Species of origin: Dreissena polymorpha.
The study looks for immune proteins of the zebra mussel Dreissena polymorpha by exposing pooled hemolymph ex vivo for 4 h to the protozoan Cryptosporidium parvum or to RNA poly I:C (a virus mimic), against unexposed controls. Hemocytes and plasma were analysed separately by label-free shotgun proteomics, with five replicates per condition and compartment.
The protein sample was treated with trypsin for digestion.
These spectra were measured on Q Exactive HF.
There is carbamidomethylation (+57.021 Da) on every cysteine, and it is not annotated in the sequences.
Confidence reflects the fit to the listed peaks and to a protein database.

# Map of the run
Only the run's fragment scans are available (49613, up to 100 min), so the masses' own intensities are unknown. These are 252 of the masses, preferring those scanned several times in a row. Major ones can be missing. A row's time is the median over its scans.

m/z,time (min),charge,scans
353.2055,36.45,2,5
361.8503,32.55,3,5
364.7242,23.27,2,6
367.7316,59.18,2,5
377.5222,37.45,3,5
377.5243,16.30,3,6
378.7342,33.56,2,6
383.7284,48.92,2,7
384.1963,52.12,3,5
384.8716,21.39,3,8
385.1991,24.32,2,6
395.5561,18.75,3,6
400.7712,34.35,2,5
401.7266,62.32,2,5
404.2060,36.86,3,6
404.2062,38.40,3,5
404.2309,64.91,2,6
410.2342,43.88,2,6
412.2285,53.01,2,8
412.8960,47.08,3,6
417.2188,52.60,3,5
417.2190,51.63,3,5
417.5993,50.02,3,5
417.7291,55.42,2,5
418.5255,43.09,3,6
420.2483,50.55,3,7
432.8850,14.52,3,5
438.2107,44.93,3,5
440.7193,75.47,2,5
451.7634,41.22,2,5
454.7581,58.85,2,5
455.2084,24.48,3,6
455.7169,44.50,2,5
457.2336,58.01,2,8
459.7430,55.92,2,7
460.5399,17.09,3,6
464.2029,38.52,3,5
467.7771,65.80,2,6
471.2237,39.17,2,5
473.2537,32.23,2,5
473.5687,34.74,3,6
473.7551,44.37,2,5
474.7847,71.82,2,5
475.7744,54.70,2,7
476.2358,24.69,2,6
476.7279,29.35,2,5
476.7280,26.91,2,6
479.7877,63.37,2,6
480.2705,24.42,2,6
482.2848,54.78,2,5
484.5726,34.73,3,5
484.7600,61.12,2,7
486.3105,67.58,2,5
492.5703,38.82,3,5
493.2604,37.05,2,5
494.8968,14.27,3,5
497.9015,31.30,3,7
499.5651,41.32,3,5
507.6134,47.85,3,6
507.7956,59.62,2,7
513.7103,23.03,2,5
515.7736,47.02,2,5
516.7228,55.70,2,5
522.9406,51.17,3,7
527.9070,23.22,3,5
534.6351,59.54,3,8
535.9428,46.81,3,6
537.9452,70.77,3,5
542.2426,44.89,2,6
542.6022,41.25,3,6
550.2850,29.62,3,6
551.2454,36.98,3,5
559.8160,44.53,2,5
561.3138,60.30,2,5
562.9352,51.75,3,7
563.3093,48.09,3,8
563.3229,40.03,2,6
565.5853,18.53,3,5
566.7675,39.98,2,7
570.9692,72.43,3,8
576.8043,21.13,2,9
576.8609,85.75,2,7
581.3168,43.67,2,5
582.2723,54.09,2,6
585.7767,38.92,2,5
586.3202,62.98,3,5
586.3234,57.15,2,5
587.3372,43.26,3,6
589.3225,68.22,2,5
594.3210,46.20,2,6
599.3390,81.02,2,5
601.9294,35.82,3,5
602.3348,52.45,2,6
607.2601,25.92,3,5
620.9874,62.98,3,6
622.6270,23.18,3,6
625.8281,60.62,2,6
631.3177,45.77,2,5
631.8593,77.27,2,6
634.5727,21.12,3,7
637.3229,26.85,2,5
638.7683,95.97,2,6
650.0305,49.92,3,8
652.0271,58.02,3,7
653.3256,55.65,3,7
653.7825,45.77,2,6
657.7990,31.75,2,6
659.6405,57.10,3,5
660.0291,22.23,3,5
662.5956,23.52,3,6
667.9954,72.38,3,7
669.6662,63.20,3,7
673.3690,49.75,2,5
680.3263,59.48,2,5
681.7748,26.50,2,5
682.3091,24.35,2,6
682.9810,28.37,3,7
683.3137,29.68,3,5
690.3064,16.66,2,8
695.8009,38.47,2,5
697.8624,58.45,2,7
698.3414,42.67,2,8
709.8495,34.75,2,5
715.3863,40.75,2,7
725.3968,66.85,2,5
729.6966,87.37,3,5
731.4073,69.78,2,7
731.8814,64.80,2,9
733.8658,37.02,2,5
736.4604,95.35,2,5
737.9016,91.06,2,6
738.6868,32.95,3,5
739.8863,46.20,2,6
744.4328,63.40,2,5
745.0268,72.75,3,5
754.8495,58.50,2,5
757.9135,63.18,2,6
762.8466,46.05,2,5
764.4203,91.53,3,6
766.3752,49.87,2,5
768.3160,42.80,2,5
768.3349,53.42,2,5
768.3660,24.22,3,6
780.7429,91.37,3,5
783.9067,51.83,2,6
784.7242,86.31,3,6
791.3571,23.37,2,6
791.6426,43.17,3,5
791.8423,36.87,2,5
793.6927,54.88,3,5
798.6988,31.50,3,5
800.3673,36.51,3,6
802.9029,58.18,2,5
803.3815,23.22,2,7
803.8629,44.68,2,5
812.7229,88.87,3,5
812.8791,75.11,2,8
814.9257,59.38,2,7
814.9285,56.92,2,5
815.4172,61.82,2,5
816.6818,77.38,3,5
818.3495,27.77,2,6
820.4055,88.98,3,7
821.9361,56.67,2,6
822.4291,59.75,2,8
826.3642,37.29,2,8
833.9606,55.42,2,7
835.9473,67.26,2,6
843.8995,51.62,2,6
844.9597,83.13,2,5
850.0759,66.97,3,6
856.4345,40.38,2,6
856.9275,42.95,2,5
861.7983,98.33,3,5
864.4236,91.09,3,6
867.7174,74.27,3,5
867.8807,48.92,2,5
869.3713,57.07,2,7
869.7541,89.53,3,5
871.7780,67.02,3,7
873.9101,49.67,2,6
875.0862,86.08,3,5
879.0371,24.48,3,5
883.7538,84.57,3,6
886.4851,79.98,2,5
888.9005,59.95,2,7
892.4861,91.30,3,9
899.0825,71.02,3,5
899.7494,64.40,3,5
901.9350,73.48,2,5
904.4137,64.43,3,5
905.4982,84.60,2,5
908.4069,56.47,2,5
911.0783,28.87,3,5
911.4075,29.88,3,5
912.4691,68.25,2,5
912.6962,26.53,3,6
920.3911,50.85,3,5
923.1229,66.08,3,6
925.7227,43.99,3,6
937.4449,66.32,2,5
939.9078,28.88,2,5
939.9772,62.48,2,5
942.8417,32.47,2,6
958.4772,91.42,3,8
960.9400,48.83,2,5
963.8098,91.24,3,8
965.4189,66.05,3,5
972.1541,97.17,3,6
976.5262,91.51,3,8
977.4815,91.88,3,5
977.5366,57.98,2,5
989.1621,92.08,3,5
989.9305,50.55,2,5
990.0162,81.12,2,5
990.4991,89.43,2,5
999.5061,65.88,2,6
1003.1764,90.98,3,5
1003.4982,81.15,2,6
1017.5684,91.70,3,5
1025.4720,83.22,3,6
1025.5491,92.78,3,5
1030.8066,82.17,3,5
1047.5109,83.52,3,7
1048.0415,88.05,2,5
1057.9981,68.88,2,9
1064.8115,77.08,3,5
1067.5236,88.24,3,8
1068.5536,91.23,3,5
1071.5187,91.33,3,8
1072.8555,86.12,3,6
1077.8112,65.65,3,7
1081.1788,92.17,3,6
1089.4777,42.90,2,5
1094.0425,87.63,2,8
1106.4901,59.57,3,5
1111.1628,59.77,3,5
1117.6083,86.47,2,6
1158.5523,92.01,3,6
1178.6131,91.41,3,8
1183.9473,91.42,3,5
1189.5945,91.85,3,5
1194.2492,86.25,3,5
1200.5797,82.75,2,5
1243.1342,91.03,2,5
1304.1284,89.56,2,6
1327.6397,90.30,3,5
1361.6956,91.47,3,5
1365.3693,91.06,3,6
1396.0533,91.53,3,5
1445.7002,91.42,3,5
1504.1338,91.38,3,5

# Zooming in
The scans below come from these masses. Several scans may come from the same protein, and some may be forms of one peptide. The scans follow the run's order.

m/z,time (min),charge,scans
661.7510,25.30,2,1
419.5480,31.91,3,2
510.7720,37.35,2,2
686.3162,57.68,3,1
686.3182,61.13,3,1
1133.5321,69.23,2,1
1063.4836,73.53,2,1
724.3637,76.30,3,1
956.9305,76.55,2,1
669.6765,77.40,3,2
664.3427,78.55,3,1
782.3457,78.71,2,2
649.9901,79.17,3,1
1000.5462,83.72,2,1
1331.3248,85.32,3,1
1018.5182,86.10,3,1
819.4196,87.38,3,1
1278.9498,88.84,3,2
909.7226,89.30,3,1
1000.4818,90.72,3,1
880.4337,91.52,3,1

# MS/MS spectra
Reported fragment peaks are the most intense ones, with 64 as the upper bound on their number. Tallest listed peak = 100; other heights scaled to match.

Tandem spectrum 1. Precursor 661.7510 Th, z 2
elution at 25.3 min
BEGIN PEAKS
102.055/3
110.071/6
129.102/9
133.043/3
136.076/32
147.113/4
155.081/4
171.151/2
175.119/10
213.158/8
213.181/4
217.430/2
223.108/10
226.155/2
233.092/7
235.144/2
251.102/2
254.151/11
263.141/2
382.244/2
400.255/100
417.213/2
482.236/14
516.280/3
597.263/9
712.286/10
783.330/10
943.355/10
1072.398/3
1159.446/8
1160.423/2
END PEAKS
Peaks accounted for:
| m/z | ion |
|---|---|
| 175.119 | y1 |
| 482.236 | y4 |
| 597.263 | y5 |
| 712.286 | y6 |
| 783.330 | y7 |
| 943.355 | y8 |
| 1072.398 | y9 |
| 1159.446 | y10 |
| 251.102 | b2 |
| 233.092 | b2-H2O |
| 223.108 | a2 |
| 102.055 | immonium E |
| 133.043 | immonium C(cam) |
| 136.076 | immonium Y |
Putative peptide: YSECADDGSYR - high
From: Thyroglobulin type-1 domain-containing protein (DPMN_080232, A0A9D4BTN7)

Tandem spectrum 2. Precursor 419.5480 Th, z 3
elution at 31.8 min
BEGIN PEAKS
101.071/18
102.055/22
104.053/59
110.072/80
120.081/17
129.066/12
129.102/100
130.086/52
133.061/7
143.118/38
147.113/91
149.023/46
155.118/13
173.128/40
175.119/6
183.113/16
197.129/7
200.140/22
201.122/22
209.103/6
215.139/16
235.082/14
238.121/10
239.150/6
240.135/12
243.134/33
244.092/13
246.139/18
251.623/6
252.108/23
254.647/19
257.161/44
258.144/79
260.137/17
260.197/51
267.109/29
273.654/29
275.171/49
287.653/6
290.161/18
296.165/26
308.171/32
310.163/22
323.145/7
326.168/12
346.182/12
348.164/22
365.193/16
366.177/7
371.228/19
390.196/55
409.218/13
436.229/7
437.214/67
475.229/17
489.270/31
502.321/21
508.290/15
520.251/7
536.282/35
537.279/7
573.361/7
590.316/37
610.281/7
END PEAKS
Peaks accounted for:
| m/z | ion |
|---|---|
| 147.113 | y1 |
| 275.171 | y2 |
| 390.196 | y3 |
| 489.270 | y4 |
| 590.316 | y5 |
| 308.171 | b3 |
| 437.214 | b4 |
| 536.282 | b5 |
| 129.102 | y1-H2O |
| 130.086 | y1-NH3 |
| 257.161 | y2-H2O |
| 258.144 | y2-NH3 |
| 290.161 | b3-H2O |
| 143.118 | a2 |
| 409.218 | a4 |
| 508.290 | a5 |
| 173.128 | int TV-CO |
| 183.113 | int TV-H2O |
| 201.122 | int TV |
| 244.092 | int DQ |
| 267.109 | int HE |
| 348.164 | int HEV-H2O |
| 366.177 | int HEV |
| 101.071 | immonium Q |
| 102.055 | immonium E |
| 104.053 | immonium M |
| 110.072 | immonium H |
Putative peptide: GIHEVMTVDQK - high
From: Aminopeptidase (DPMN_193970, A0A9D3Y1E4)
Apparently also in the isolation window: LNHAM[Oxidation]TALEIK (3+, m/z 419.56): y2 260.197, b3 365.193, b4 436.229, y4 502.321, y5 573.361

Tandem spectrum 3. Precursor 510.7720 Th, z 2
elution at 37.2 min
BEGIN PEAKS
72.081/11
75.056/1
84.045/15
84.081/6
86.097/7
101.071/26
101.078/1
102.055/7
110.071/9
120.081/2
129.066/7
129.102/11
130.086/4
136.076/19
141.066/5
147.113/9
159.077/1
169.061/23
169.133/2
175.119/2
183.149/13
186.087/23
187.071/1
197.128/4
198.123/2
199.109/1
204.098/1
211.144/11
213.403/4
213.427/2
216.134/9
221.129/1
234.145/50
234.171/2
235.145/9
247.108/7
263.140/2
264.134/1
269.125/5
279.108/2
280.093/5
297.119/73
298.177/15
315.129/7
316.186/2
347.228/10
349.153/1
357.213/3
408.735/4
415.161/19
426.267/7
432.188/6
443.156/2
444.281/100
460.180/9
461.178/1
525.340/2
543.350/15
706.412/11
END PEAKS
Peaks accounted for:
| m/z | ion |
|---|---|
| 147.113 | y1 |
| 234.145 | y2 |
| 347.228 | y3 |
| 444.281 | y4 |
| 543.350 | y5 |
| 706.412 | y6 |
| 187.071 | b2 |
| 315.129 | b3 |
| 129.102 | y1-H2O |
| 130.086 | y1-NH3 |
| 216.134 | y2-H2O |
| 426.267 | y4-H2O |
| 525.340 | y5-H2O |
| 408.735 | y7-H2O²⁺ |
| 169.061 | b2-H2O |
| 297.119 | b3-H2O |
| 460.180 | b4-H2O |
| 102.055 | a1 |
| 159.077 | a2 |
| 169.133 | int VP-CO |
| 183.149 | int PL-CO |
| 186.087 | int GQ |
| 197.128 | int VP |
| 211.144 | int PL |
| 235.145 | int YV-CO |
| 263.140 | int YV |
| 298.177 | int PLS |
| 349.153 | int GQY |
| 72.081 | immonium V |
| 84.045 | immonium E-H2O |
| 84.081 | immonium K-NH3 |
| 86.097 | immonium L/I |
| 101.071 | immonium Q |
| 136.076 | immonium Y |
Putative peptide: EGQYVPLSK - high
From: Aminopeptidase (DPMN_193970, A0A9D3Y1E4)

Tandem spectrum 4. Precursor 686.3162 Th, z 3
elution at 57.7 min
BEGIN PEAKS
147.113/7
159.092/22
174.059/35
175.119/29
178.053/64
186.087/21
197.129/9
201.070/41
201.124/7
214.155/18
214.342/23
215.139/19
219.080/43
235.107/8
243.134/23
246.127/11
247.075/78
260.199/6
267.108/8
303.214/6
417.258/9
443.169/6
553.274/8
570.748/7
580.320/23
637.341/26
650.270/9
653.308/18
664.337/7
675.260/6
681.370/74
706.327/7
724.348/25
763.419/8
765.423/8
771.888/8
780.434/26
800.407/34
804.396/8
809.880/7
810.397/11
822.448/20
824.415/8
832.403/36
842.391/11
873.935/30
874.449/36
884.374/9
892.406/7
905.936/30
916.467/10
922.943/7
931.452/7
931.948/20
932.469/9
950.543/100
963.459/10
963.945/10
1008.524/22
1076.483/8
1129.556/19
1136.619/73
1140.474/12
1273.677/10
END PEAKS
Peaks accounted for:
| m/z | ion |
|---|---|
| 147.113 | y1 |
| 303.214 | y2 |
| 417.258 | y3 |
| 580.320 | y4 |
| 681.370 | y5 |
| 780.434 | y6 |
| 950.543 | y8 |
| 1136.619 | y9 |
| 1273.677 | y10 |
| 637.341 | y10²⁺ |
| 832.403 | y14²⁺ |
| 905.936 | y15²⁺ |
| 963.459 | y16²⁺ |
| 247.075 | b2 |
| 664.337 | y5-NH3 |
| 763.419 | y6-NH3 |
| 800.407 | y14-CH4SO²⁺ |
| 873.935 | y15-CH4SO²⁺ |
| 931.452 | y16-CH4SO²⁺ |
| 219.080 | a2 |
| 201.124 | int VT |
| 267.108 | int EH |
| 159.092 | immonium W |
Putative peptide: MDFGGM[Oxidation]EHWGLVTYNRK - high
From: Aminopeptidase (DPMN_193970, A0A9D3Y1E4)

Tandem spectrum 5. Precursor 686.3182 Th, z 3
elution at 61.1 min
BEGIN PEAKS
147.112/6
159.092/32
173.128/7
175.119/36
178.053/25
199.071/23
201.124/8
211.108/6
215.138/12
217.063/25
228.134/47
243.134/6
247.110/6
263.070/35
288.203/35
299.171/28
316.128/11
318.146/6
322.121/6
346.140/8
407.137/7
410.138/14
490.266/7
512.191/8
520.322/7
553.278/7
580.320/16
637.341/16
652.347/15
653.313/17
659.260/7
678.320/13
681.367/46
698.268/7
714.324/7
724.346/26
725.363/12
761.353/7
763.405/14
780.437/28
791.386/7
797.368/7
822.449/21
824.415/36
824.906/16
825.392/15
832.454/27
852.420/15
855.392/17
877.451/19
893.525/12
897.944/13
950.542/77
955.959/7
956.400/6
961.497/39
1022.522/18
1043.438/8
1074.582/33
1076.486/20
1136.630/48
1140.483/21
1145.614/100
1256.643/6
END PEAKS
The same precursor as scan 4, but 3 min later. A modification may sit on another residue here, which would move the fragments between the two sites. Shared peaks include scan 4's y1, y4, y5, y6, y8, y9 and y10²⁺.
Peaks accounted for:
| m/z | ion |
|---|---|
| 147.112 | y1 |
| 580.320 | y4 |
| 681.367 | y5 |
| 780.437 | y6 |
| 893.525 | y7 |
| 950.542 | y8 |
| 1136.630 | y9 |
| 637.341 | y10²⁺ |
| 824.415 | y14²⁺ |
| 897.944 | y15²⁺ |
| 263.070 | b2 |
| 410.138 | b3 |
| 763.405 | y6-NH3 |
| 1256.643 | y10-NH3 |
| 199.071 | b2-CH4SO |
| 346.140 | b3-CH4SO |
| 159.092 | immonium W |
Putative peptide: M[Oxidation]DFGGMEHWGLVTYNRK - high
From: Aminopeptidase (DPMN_193970, A0A9D3Y1E4)

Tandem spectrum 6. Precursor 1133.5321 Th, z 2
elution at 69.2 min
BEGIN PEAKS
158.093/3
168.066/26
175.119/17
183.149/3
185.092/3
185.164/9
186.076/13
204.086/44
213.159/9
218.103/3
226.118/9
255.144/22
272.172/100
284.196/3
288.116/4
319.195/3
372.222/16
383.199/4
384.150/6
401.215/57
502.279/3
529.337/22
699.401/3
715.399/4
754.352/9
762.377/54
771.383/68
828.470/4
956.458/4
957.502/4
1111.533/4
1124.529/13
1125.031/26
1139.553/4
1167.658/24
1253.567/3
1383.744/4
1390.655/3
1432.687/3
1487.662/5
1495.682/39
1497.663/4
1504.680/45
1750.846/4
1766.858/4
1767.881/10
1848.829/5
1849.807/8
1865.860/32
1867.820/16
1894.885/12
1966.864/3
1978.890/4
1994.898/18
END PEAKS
Peaks accounted for:
| m/z | ion |
|---|---|
| 175.119 | y1 |
| 272.172 | y2 |
| 401.215 | y3 |
| 762.377 | y6 |
| 1139.553 | y9 |
| 1253.567 | y10 |
| 1495.682 | y13 |
| 1978.890 | y18 |
| 502.279 | b4 |
| 771.383 | b7 |
| 956.458 | b9 |
| 1504.680 | b14 |
| 1750.846 | b16 |
| 1865.860 | b17 |
| 1994.898 | b18 |
| 158.093 | y1-NH3 |
| 255.144 | y2-NH3 |
| 383.199 | y3-H2O |
| 754.352 | b7-NH3 |
| 1487.662 | b14-NH3 |
| 1848.829 | b17-NH3 |
| 1124.529 | precursor-H2O²⁺ |
| 1125.031 | precursor-NH3²⁺ |
Putative peptide: RMTLGPDANGNYVDVFDEPR - high
From: Aminopeptidase (DPMN_193970, A0A9D3Y1E4)

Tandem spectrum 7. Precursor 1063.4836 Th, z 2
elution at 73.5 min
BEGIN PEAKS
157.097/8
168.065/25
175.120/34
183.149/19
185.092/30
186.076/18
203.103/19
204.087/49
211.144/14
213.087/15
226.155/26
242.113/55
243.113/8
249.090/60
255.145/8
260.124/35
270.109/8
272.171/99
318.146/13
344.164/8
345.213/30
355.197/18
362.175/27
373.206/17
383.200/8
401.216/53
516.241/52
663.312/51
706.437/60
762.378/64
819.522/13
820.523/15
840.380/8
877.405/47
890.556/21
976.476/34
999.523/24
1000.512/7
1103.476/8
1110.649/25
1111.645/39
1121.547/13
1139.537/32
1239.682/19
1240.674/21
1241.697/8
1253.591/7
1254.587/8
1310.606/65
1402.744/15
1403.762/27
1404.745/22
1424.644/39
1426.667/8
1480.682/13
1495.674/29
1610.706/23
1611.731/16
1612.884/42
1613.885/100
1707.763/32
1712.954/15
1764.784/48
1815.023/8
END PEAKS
Against scan 6, the neutral mass is about 140.10 Da lighter. Recurring here: scan 6's y1, y2, y3, y6, y9, y10 and y13. Shifted by that mass: scan 6's b4 to 362.175 (b3 here).
Peaks accounted for:
| m/z | ion |
|---|---|
| 175.120 | y1 |
| 272.171 | y2 |
| 401.216 | y3 |
| 663.312 | y5 |
| 762.378 | y6 |
| 877.405 | y7 |
| 976.476 | y8 |
| 1139.537 | y9 |
| 1253.591 | y10 |
| 1310.606 | y11 |
| 1424.644 | y12 |
| 1495.674 | y13 |
| 1707.763 | y15 |
| 1764.784 | y16 |
| 249.090 | b2 |
| 362.175 | b3 |
| 516.241 | b5 |
| 1610.706 | b15 |
| 255.145 | y2-NH3 |
| 383.200 | y3-H2O |
| 185.092 | b2-CH4SO |
| 344.164 | b3-H2O |
| 355.197 | b4-CH4SO |
| 213.087 | int PD |
| 270.109 | int GPD |
| 1254.587 | y10 M+1 |
Putative peptide: M[Oxidation]TLGPDANGNYVDVFDEPR - high
From: Aminopeptidase (DPMN_193970, A0A9D3Y1E4)
Apparently also in the isolation window: TTGIVM[Oxidation]DSGDGVSHTVPIYEGYALPHAILR (3+, m/z 1062.53): b2 203.103, b3 260.124, b4 373.206, y6 706.437, y7 819.522, y8 890.556, y10 1110.649, y11 1239.682, y12 1402.744, y14 1612.884

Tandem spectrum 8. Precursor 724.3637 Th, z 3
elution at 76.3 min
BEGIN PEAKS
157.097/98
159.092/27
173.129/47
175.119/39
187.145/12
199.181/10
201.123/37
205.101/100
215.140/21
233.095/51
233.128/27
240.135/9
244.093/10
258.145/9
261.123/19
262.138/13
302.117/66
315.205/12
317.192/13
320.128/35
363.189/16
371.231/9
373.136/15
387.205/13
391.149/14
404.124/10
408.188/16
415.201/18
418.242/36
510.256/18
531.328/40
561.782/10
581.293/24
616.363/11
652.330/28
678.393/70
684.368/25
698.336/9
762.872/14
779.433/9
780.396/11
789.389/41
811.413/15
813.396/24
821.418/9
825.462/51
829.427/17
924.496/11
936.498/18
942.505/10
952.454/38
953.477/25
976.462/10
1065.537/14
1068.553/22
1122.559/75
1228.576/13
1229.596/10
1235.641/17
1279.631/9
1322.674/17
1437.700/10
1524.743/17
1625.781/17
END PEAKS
Peaks accounted for:
| m/z | ion |
|---|---|
| 262.138 | y2 |
| 363.189 | y3 |
| 510.256 | y4 |
| 581.293 | y5 |
| 652.330 | y6 |
| 789.389 | y7 |
| 952.454 | y8 |
| 1065.537 | y9 |
| 1122.559 | y10 |
| 561.782 | y10²⁺ |
| 1235.641 | y11 |
| 1322.674 | y12 |
| 1437.700 | y13 |
| 1524.743 | y14 |
| 762.872 | y14²⁺ |
| 1625.781 | y15 |
| 813.396 | y15²⁺ |
| 233.095 | b2 |
| 320.128 | b3 |
| 302.117 | b3-H2O |
| 415.201 | b4-H2O |
| 205.101 | a2 |
| 173.129 | int SI-CO |
| 187.145 | int IT-CO |
| 201.123 | int SI |
| 215.140 | int IT |
| 240.135 | int SIG-H2O |
| 258.145 | int SIG |
| 371.231 | int SIGL |
| 391.149 | int TSDS |
Putative peptide: TMSIITSDSIGLYHAAFTDK - high
From: Aminopeptidase (DPMN_193970, A0A9D3Y1E4)

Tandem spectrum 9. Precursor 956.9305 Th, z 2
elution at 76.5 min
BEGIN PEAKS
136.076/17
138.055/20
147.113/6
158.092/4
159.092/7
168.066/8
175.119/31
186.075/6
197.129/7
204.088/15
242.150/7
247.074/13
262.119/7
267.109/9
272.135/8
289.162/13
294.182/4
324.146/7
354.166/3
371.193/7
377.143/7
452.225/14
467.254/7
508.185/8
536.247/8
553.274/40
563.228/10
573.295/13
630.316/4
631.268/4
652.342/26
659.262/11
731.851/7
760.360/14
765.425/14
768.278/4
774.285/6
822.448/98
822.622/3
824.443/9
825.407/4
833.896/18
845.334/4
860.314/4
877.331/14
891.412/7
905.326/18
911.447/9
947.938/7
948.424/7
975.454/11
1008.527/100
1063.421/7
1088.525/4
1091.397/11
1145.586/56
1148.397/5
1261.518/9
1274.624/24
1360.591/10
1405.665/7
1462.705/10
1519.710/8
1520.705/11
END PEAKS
Compared with scan 4, the neutral mass is about 144.08 Da lighter. Shared peaks include scan 4's b2. Moved by the same mass, divided by the ion's charge: that scan's y14²⁺ to 760.360 (y13²⁺ here), y15²⁺ to 833.896 (y14²⁺ here), y16²⁺ to 891.412 (y15²⁺ here).
Peaks accounted for:
| m/z | ion |
|---|---|
| 175.119 | y1 |
| 289.162 | y2 |
| 452.225 | y3 |
| 553.274 | y4 |
| 652.342 | y5 |
| 765.425 | y6 |
| 822.448 | y7 |
| 1008.527 | y8 |
| 1145.586 | y9 |
| 573.295 | y9²⁺ |
| 1274.624 | y10 |
| 1405.665 | y11 |
| 1462.705 | y12 |
| 731.851 | y12²⁺ |
| 1519.710 | y13 |
| 760.360 | y13²⁺ |
| 833.896 | y14²⁺ |
| 891.412 | y15²⁺ |
| 247.074 | b2 |
| 508.185 | b5 |
| 768.278 | b7 |
| 905.326 | b8 |
| 1091.397 | b9 |
| 1261.518 | b11 |
| 631.268 | b11²⁺ |
| 1360.591 | b12 |
| 158.092 | y1-NH3 |
| 272.135 | y2-NH3 |
| 536.247 | y4-NH3 |
| 877.331 | a8 |
| 947.938 | precursor-H2O²⁺ |
| 948.424 | precursor-NH3²⁺ |
| 262.119 | int FGG |
| 267.109 | int EH |
| 324.146 | int HW |
| 377.143 | int DFGG |
| 136.076 | immonium Y |
| 159.092 | immonium W |
| 1520.705 | y13 M+1 |
Putative peptide: MDFGGMEHWGLVTYNR - high
From: Aminopeptidase (DPMN_193970, A0A9D3Y1E4)

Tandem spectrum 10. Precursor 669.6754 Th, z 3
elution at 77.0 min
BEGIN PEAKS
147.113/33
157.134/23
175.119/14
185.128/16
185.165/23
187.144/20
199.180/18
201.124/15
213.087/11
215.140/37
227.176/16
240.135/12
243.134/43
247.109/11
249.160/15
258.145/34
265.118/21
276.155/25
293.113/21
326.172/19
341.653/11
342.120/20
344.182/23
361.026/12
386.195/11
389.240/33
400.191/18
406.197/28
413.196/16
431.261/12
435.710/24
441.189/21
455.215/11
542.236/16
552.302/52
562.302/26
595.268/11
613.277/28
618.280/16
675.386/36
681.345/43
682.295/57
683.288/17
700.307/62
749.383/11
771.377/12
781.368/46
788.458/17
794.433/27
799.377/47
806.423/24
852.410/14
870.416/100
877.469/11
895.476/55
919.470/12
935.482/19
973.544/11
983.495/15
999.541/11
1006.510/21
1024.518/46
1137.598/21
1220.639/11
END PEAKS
Peaks accounted for:
| m/z | ion |
|---|---|
| 147.113 | y1 |
| 276.155 | y2 |
| 389.240 | y3 |
| 552.302 | y4 |
| 681.345 | y5 |
| 794.433 | y6 |
| 895.476 | y7 |
| 1024.518 | y8 |
| 1137.598 | y9 |
| 342.120 | b3 |
| 441.189 | b4 |
| 542.236 | b5 |
| 613.277 | b6 |
| 700.307 | b7 |
| 799.377 | b8 |
| 400.191 | b8²⁺ |
| 870.416 | b9 |
| 435.710 | b9²⁺ |
| 983.495 | b10 |
| 258.145 | y2-H2O |
| 877.469 | y7-H2O |
| 1006.510 | y8-H2O |
| 595.268 | b6-H2O |
| 682.295 | b7-H2O |
| 341.653 | b7-H2O²⁺ |
| 781.368 | b8-H2O |
| 852.410 | b9-H2O |
| 413.196 | a4 |
| 771.377 | a8 |
| 157.134 | int AL-CO |
| 185.128 | int AL |
| 187.144 | int TL-CO |
| 201.124 | int VT |
| 215.140 | int TL |
| 243.134 | int LE |
| 265.118 | int EY-CO |
| 293.113 | int EY |
| 326.172 | int LET-H2O |
| 344.182 | int LET |
| 406.197 | int LEY |
Putative peptide: M[Oxidation]GHVTASVALETLEYLEK - high
From: Aminopeptidase (DPMN_193970, A0A9D3Y1E4)

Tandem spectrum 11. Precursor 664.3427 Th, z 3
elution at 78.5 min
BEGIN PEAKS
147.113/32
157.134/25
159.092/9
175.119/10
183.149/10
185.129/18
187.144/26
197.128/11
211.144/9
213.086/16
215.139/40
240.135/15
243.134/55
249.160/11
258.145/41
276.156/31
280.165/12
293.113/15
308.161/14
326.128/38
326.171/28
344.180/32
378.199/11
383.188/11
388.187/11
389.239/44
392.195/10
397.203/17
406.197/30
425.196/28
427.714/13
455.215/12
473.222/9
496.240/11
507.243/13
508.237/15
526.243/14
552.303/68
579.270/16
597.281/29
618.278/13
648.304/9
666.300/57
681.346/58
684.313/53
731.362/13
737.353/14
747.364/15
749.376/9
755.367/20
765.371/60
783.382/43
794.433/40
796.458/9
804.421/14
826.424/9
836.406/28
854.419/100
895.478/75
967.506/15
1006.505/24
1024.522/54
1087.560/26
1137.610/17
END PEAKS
Relative to scan 10, this peptide measures about 16.00 Da lighter. Recurring here: scan 10's y2, y3, y4, y5, y6, y7, y8 and y9. Shifted by that mass: scan 10's b3 to 326.128, b4 to 425.196, b5 to 526.243, b6 to 597.281, b7 to 684.313.
Peaks accounted for:
| m/z | ion |
|---|---|
| 147.113 | y1 |
| 276.156 | y2 |
| 389.239 | y3 |
| 552.303 | y4 |
| 681.346 | y5 |
| 794.433 | y6 |
| 895.478 | y7 |
| 1024.522 | y8 |
| 1137.610 | y9 |
| 326.128 | b3 |
| 425.196 | b4 |
| 526.243 | b5 |
| 597.281 | b6 |
| 684.313 | b7 |
| 783.382 | b8 |
| 392.195 | b8²⁺ |
| 854.419 | b9 |
| 427.714 | b9²⁺ |
| 967.506 | b10 |
| 258.145 | y2-H2O |
| 1006.505 | y8-H2O |
| 508.237 | b5-H2O |
| 579.270 | b6-H2O |
| 666.300 | b7-H2O |
| 765.371 | b8-H2O |
| 383.188 | b8-H2O²⁺ |
| 836.406 | b9-H2O |
| 397.203 | a4 |
| 826.424 | a9 |
| 157.134 | int AL-CO |
| 185.129 | int AL |
| 187.144 | int TL-CO |
| 197.128 | int TL-H2O |
| 215.139 | int TL |
| 243.134 | int LE |
| 293.113 | int EY |
| 326.171 | int LET-H2O |
| 344.180 | int LET |
| 388.187 | int LEY-H2O |
| 406.197 | int LEY |
| 473.222 | int ETLE |
| 507.243 | int TLEY |
Putative peptide: MGHVTASVALETLEYLEK - high
From: Aminopeptidase (DPMN_193970, A0A9D3Y1E4)

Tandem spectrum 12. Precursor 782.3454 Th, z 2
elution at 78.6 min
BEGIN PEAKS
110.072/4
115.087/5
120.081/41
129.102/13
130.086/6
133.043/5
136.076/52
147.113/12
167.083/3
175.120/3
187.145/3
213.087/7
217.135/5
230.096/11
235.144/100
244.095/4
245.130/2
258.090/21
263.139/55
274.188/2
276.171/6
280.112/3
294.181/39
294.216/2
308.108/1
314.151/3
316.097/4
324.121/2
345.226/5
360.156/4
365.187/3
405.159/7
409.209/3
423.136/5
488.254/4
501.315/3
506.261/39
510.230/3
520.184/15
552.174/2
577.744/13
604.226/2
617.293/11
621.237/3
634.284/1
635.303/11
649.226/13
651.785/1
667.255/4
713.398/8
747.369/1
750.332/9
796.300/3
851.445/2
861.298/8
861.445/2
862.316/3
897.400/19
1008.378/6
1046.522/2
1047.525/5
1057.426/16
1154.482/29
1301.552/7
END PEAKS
Peaks accounted for:
| m/z | ion |
|---|---|
| 147.113 | y1 |
| 294.181 | y2 |
| 409.209 | y3 |
| 506.261 | y4 |
| 635.303 | y5 |
| 750.332 | y6 |
| 897.400 | y7 |
| 1057.426 | y8 |
| 1154.482 | y9 |
| 577.744 | y9²⁺ |
| 1301.552 | y10 |
| 263.139 | b2 |
| 129.102 | y1-H2O |
| 130.086 | y1-NH3 |
| 276.171 | y2-H2O |
| 488.254 | y4-H2O |
| 617.293 | y5-H2O |
| 245.130 | b2-H2O |
| 235.144 | a2 |
| 213.087 | int PD |
| 230.096 | int PC-CO |
| 258.090 | int PC |
| 280.112 | int CF-CO |
| 308.108 | int CF |
| 360.156 | int PDF |
| 405.159 | int FPC |
| 423.136 | int CFD |
| 520.184 | int PCFD |
| 552.174 | int CFDE |
| 649.226 | int PCFDE |
| 120.081 | immonium F |
| 133.043 | immonium C(cam) |
| 136.076 | immonium Y |
Putative peptide: YVFPCFDEPDFK - high
From: Aminopeptidase (DPMN_193970, A0A9D3Y1E4)

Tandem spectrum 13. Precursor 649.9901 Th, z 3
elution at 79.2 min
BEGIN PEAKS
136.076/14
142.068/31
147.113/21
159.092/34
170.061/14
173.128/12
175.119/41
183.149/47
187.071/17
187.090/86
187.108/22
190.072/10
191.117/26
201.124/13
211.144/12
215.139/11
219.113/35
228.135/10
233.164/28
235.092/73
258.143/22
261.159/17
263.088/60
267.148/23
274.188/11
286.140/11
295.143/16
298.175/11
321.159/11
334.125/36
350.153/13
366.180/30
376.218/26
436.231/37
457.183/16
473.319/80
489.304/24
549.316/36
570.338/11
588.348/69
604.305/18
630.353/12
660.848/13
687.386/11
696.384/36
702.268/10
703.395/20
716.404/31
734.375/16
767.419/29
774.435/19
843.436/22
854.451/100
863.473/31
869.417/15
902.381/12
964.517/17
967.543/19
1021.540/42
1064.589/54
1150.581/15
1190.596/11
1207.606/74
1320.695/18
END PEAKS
Peaks accounted for:
| m/z | ion |
|---|---|
| 175.119 | y1 |
| 473.319 | y4 |
| 588.348 | y5 |
| 716.404 | y6 |
| 863.473 | y7 |
| 964.517 | y8 |
| 1021.540 | y9 |
| 1150.581 | y10 |
| 1207.606 | y11 |
| 604.305 | y11²⁺ |
| 1320.695 | y12 |
| 660.848 | y12²⁺ |
| 843.436 | y15²⁺ |
| 263.088 | b2 |
| 334.125 | b3 |
| 235.092 | a2 |
| 286.140 | int N[Deamidated]GL |
| 350.153 | int MAF |
| 366.180 | int AFF |
Putative peptide: MMAFFLGEGTFQN[Deamidated]GLKR - high
From: Aminopeptidase (DPMN_193970, A0A9D3Y1E4)

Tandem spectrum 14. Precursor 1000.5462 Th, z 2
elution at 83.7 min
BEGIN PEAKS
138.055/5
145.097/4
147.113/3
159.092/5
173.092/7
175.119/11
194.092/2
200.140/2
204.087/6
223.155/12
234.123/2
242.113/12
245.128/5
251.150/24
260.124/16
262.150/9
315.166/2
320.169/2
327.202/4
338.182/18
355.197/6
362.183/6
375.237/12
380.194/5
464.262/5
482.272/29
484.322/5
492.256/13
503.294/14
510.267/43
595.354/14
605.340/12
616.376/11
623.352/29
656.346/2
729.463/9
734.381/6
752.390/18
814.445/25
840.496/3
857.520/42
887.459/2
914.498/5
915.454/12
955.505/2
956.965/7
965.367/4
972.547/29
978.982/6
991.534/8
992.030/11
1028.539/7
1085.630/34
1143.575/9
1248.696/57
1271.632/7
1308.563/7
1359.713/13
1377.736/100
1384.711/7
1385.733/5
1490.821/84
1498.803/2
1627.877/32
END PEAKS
Peaks accounted for:
| m/z | ion |
|---|---|
| 175.119 | y1 |
| 262.150 | y2 |
| 375.237 | y3 |
| 503.294 | y4 |
| 616.376 | y5 |
| 729.463 | y6 |
| 857.520 | y7 |
| 972.547 | y8 |
| 1085.630 | y9 |
| 1248.696 | y10 |
| 1377.736 | y11 |
| 1490.821 | y12 |
| 1627.877 | y13 |
| 814.445 | y13²⁺ |
| 914.498 | y15²⁺ |
| 173.092 | b2 |
| 260.124 | b3 |
| 510.267 | b5 |
| 623.352 | b6 |
| 752.390 | b7 |
| 915.454 | b8 |
| 1028.539 | b9 |
| 1143.575 | b10 |
| 1271.632 | b11 |
| 1384.711 | b12 |
| 245.128 | y2-NH3 |
| 840.496 | y7-NH3 |
| 242.113 | b3-H2O |
| 355.197 | b4-H2O |
| 492.256 | b5-H2O |
| 605.340 | b6-H2O |
| 734.381 | b7-H2O |
| 145.097 | a2 |
| 482.272 | a5 |
| 595.354 | a6 |
| 887.459 | a8 |
| 991.534 | precursor-H2O²⁺ |
| 992.030 | precursor-NH3²⁺ |
| 223.155 | int LH-CO |
| 251.150 | int LH |
| 320.169 | int SLH-H2O |
| 338.182 | int SLH |
| 362.183 | int HLE-H2O |
| 380.194 | int HLE |
Putative peptide: TASLHLEYLDQLLQLSR - high
From: Aminopeptidase (DPMN_193970, A0A9D3Y1E4)

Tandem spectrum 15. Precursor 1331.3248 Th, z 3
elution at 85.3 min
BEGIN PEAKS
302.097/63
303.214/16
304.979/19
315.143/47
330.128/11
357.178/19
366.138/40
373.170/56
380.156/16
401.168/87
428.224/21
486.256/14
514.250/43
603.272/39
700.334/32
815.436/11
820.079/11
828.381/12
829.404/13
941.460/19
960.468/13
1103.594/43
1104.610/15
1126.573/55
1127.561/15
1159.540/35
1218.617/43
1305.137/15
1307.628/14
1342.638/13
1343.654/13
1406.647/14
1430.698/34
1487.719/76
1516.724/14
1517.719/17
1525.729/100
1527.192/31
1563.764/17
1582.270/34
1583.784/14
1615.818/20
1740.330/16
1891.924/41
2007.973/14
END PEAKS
Peaks accounted for:
| m/z | ion |
|---|---|
| 303.214 | y2 |
| 1103.594 | y8 |
| 1218.617 | y9 |
| 1430.698 | y11 |
| 1487.719 | y12 |
| 1615.818 | y13 |
| 1891.924 | y15 |
| 1305.137 | y22²⁺ |
| 1525.729 | y26²⁺ |
| 1582.270 | y27²⁺ |
| 302.097 | b3 |
| 401.168 | b4 |
| 514.250 | b5 |
| 700.334 | b6 |
| 828.381 | b7 |
| 941.460 | b8 |
| 1516.724 | y26-H2O²⁺ |
| 373.170 | a4 |
| 486.256 | a5 |
| 315.143 | int WQ |
| 330.128 | int DDV |
| 428.224 | int IWQ |
Putative peptide: ADDVIWQIPIACTSATELDFEKGPDDIMWLQEKR picked at isotope +1 - fairly high
From: Aminopeptidase (DPMN_193970, A0A9D3Y1E4)

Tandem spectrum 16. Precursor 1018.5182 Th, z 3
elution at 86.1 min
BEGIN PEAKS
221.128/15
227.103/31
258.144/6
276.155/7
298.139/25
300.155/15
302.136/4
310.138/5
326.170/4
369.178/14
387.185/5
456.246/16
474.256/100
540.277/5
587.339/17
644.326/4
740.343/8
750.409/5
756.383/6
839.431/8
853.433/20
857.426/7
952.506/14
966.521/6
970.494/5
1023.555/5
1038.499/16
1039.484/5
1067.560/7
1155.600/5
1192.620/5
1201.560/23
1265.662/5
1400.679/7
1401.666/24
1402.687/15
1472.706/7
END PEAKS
Peaks accounted for:
| m/z | ion |
|---|---|
| 276.155 | y2 |
| 474.256 | y4 |
| 587.339 | y5 |
| 750.409 | y6 |
| 1038.499 | y8 |
| 1201.560 | y9 |
| 1401.666 | y11 |
| 1472.706 | y12 |
| 300.155 | b3 |
| 756.383 | b8 |
| 857.426 | b9 |
| 258.144 | y2-H2O |
| 456.246 | y4-H2O |
| 839.431 | b9-H2O |
| 952.506 | b10-H2O |
| 1023.555 | b11-H2O |
| 1265.662 | b13-H2O |
| 227.103 | int EP |
| 298.139 | int PEA |
| 369.178 | int PEAA |
Putative peptide: ADIAGSQLTIALEPEAASLYCQYLPTEK picked at isotope +1 - fairly high
From: Heat shock 70 kDa protein (DPMN_116257, A0A9D4KMT0)

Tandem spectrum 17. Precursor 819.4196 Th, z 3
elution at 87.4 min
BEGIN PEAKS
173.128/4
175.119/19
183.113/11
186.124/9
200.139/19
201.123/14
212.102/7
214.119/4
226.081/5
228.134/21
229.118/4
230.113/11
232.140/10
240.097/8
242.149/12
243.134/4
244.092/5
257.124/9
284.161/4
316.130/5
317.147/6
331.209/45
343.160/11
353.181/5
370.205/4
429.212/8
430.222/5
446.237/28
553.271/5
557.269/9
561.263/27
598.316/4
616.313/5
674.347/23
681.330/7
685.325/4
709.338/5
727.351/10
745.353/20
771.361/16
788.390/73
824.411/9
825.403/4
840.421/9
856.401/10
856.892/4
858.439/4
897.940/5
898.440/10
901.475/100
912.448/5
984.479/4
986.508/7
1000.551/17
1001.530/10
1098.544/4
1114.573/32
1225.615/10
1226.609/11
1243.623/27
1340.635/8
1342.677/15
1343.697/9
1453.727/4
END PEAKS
Peaks accounted for:
| m/z | ion |
|---|---|
| 175.119 | y1 |
| 232.140 | y2 |
| 331.209 | y3 |
| 446.237 | y4 |
| 561.263 | y5 |
| 674.347 | y6 |
| 788.390 | y7 |
| 901.475 | y8 |
| 1000.551 | y9 |
| 1243.623 | y11 |
| 201.123 | b2 |
| 430.222 | b4 |
| 616.313 | b5 |
| 745.353 | b6 |
| 858.439 | b7 |
| 986.508 | b8 |
| 1114.573 | b9 |
| 1342.677 | b11 |
| 429.212 | y4-NH3 |
| 771.361 | y7-NH3 |
| 1225.615 | y11-H2O |
| 1226.609 | y11-NH3 |
| 1453.727 | y13-NH3 |
| 912.448 | y16-NH3²⁺ |
| 183.113 | b2-H2O |
| 284.161 | b3-H2O |
| 727.351 | b6-H2O |
| 840.421 | b7-H2O |
| 173.128 | a2 |
| 186.124 | int NV-CO |
| 200.139 | int QV-CO |
| 212.102 | int TQ-H2O |
| 214.119 | int NV |
| 226.081 | int EN-H2O |
| 228.134 | int QV |
| 229.118 | int VE |
| 230.113 | int TQ |
| 242.149 | int LQ |
| 243.134 | int EL |
| 244.092 | int EN |
| 257.124 | int QQ |
| 316.130 | int WE |
| 317.147 | int STQ |
| 343.160 | int VEN |
| 557.269 | int QWEL |
Putative peptide: ISTQWELQQVENVLNIDDVGR - high
From: Aminopeptidase (DPMN_193970, A0A9D3Y1E4)

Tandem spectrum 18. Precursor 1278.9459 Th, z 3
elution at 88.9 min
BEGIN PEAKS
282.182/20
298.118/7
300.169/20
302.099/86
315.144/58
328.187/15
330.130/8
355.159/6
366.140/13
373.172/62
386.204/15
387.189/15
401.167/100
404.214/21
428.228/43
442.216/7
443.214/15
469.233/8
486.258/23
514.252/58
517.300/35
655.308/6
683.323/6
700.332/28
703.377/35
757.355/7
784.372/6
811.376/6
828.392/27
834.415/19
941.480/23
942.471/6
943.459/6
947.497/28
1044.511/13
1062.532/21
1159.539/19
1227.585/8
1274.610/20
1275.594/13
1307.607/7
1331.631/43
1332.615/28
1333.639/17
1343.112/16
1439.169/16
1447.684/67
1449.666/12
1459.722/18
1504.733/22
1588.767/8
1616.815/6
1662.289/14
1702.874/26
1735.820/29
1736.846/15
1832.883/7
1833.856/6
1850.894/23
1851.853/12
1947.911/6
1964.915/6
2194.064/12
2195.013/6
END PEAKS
Peaks accounted for:
| m/z | ion |
|---|---|
| 404.214 | y3 |
| 517.300 | y4 |
| 703.377 | y5 |
| 834.415 | y6 |
| 947.497 | y7 |
| 1062.532 | y8 |
| 1274.610 | y10 |
| 1331.631 | y11 |
| 1459.722 | y12 |
| 1588.767 | y13 |
| 1735.820 | y14 |
| 2194.064 | y18 |
| 1447.684 | y25²⁺ |
| 302.099 | b3 |
| 401.167 | b4 |
| 514.252 | b5 |
| 700.332 | b6 |
| 828.392 | b7 |
| 941.480 | b8 |
| 386.204 | y3-H2O |
| 387.189 | y3-NH3 |
| 1044.511 | y8-H2O |
| 1159.539 | y9-H2O |
| 1833.856 | y15-NH3 |
| 1439.169 | y25-NH3²⁺ |
| 373.172 | a4 |
| 486.258 | a5 |
| 282.182 | int PIA |
| 300.169 | int IW |
| 315.144 | int WQ |
| 328.187 | int DVI |
| 330.130 | int DDV |
| 428.228 | int IWQ |
| 442.216 | int PIAC |
| 443.214 | int DDVI |
Putative peptide: ADDVIWQIPIACTSATELDFEKGPDDIMWLQEK - high
From: Aminopeptidase (DPMN_193970, A0A9D3Y1E4)

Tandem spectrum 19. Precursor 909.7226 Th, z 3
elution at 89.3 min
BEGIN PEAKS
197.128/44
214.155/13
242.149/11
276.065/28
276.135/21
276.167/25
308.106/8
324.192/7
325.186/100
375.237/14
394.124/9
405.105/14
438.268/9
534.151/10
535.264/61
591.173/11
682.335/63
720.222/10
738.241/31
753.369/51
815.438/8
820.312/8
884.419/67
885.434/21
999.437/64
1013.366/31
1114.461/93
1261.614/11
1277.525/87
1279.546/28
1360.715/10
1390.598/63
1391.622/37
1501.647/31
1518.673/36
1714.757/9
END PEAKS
Peaks accounted for:
| m/z | ion |
|---|---|
| 276.167 | y2 |
| 375.237 | y3 |
| 535.264 | y4 |
| 682.335 | y5 |
| 753.369 | y6 |
| 884.419 | y7 |
| 999.437 | y8 |
| 1114.461 | y9 |
| 1277.525 | y10 |
| 1390.598 | y11 |
| 1518.673 | y12 |
| 276.065 | b2 |
| 405.105 | b3 |
| 534.151 | b4 |
| 591.173 | b5 |
| 738.241 | b6 |
| 1013.366 | b8 |
| 1501.647 | y12-NH3 |
| 720.222 | b6-H2O |
| 197.128 | int PV |
| 214.155 | int QL-CO |
| 242.149 | int QL |
| 276.135 | int FQ |
| 308.106 | int FC |
| 325.186 | int QPV |
| 394.124 | int YDD |
| 438.268 | int PVQL |
Putative peptide: CDEEGFFQPVQLYDDMAFCVTR - high
From: Thyroglobulin type-1 domain-containing protein (DPMN_080232, A0A9D4BTN7)

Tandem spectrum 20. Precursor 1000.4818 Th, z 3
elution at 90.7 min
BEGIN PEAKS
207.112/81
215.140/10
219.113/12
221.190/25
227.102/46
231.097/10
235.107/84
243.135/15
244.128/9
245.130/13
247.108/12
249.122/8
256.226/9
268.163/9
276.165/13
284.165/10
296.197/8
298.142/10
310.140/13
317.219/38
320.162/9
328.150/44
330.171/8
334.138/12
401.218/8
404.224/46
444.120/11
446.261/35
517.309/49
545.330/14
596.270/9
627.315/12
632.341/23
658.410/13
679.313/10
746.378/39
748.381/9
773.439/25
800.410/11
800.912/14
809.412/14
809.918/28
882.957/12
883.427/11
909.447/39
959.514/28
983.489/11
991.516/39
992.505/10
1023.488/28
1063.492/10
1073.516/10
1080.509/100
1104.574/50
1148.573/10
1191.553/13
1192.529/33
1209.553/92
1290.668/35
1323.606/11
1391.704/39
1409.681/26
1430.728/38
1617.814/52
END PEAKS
Peaks accounted for:
| m/z | ion |
|---|---|
| 276.165 | y2 |
| 404.224 | y3 |
| 517.309 | y4 |
| 632.341 | y5 |
| 746.378 | y6 |
| 909.447 | y7 |
| 1023.488 | y8 |
| 1080.509 | y9 |
| 1209.553 | y10 |
| 1409.681 | y12 |
| 596.270 | b5 |
| 1063.492 | y9-NH3 |
| 1191.553 | y10-H2O |
| 1192.529 | y10-NH3 |
| 320.162 | int TFA |
| 334.138 | int GEF |
Putative peptide: MSTYLLTFAIGEFDSIEGNYNDIQTR picked at isotope +1 - fairly high
From: Aminopeptidase (DPMN_193970, A0A9D3Y1E4)

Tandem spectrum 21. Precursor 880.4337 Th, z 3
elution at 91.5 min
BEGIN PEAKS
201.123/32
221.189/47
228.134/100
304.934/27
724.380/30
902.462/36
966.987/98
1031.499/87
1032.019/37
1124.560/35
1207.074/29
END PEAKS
Peaks accounted for:
| m/z | ion |
|---|---|
| 724.380 | y11²⁺ |
| 902.462 | y14²⁺ |
| 966.987 | y15²⁺ |
| 1031.499 | y16²⁺ |
| 1124.560 | y17²⁺ |
| 228.134 | b2 |
| 201.123 | int IS |
Putative peptide: INYWEEIQDEVISWLYRPRE picked at isotope +1 - fairly high
From: Aminopeptidase (DPMN_193970, A0A9D3Y1E4)

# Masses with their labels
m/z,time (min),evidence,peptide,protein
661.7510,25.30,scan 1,YSECADDGSYR,Thyroglobulin type-1 domain-containing protein (A0A9D4BTN7)
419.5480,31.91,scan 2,GIHEVMTVDQK,Aminopeptidase (A0A9D3Y1E4)
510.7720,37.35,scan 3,EGQYVPLSK,Aminopeptidase (A0A9D3Y1E4)
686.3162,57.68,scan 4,MDFGGM[Oxidation]EHWGLVTYNRK,Aminopeptidase (A0A9D3Y1E4)
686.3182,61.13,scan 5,M[Oxidation]DFGGMEHWGLVTYNRK,Aminopeptidase (A0A9D3Y1E4)
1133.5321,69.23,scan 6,RMTLGPDANGNYVDVFDEPR,Aminopeptidase (A0A9D3Y1E4)
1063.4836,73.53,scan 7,M[Oxidation]TLGPDANGNYVDVFDEPR,Aminopeptidase (A0A9D3Y1E4)
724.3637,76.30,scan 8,TMSIITSDSIGLYHAAFTDK,Aminopeptidase (A0A9D3Y1E4)
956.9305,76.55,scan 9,MDFGGMEHWGLVTYNR,Aminopeptidase (A0A9D3Y1E4)
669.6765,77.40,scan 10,M[Oxidation]GHVTASVALETLEYLEK,Aminopeptidase (A0A9D3Y1E4)
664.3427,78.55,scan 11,MGHVTASVALETLEYLEK,Aminopeptidase (A0A9D3Y1E4)
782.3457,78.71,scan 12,YVFPCFDEPDFK,Aminopeptidase (A0A9D3Y1E4)
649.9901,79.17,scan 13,MMAFFLGEGTFQN[Deamidated]GLKR,Aminopeptidase (A0A9D3Y1E4)
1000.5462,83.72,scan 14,TASLHLEYLDQLLQLSR,Aminopeptidase (A0A9D3Y1E4)
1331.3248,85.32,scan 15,ADDVIWQIPIACTSATELDFEKGPDDIMWLQEKR picked at isotope +1,Aminopeptidase (A0A9D3Y1E4)
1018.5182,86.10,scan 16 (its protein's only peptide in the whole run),ADIAGSQLTIALEPEAASLYCQYLPTEK picked at isotope +1,Heat shock 70 kDa protein (A0A9D4KMT0) (rests on one peptide)
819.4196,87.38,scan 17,ISTQWELQQVENVLNIDDVGR,Aminopeptidase (A0A9D3Y1E4)
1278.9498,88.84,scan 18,ADDVIWQIPIACTSATELDFEKGPDDIMWLQEK,Aminopeptidase (A0A9D3Y1E4)
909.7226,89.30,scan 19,CDEEGFFQPVQLYDDMAFCVTR,Thyroglobulin type-1 domain-containing protein (A0A9D4BTN7)
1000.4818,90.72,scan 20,MSTYLLTFAIGEFDSIEGNYNDIQTR picked at isotope +1,Aminopeptidase (A0A9D3Y1E4)
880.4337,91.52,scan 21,INYWEEIQDEVISWLYRPRE picked at isotope +1,Aminopeptidase (A0A9D3Y1E4)

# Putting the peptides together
- Scans 1 and 19: 2 peptides of Thyroglobulin type-1 domain-containing protein (DPMN_080232, A0A9D4BTN7). These scans cover residues 88-109 and 137-147 of its 161 residues.
- Scans 2, 3, 4, 5, 6, 7, 8, 9, 10, 11, 12, 13, 14, 15, 17, 18, 20 and 21: 16 peptides of Aminopeptidase (DPMN_193970, A0A9D3Y1E4). These scans cover residues 221-240, 260-271, 293-312, 316-341, 387-403, 478-488, 522-538, 615-648, 713-730, 739-755, 836-844, 934-954 and 968-987 of its 987 residues.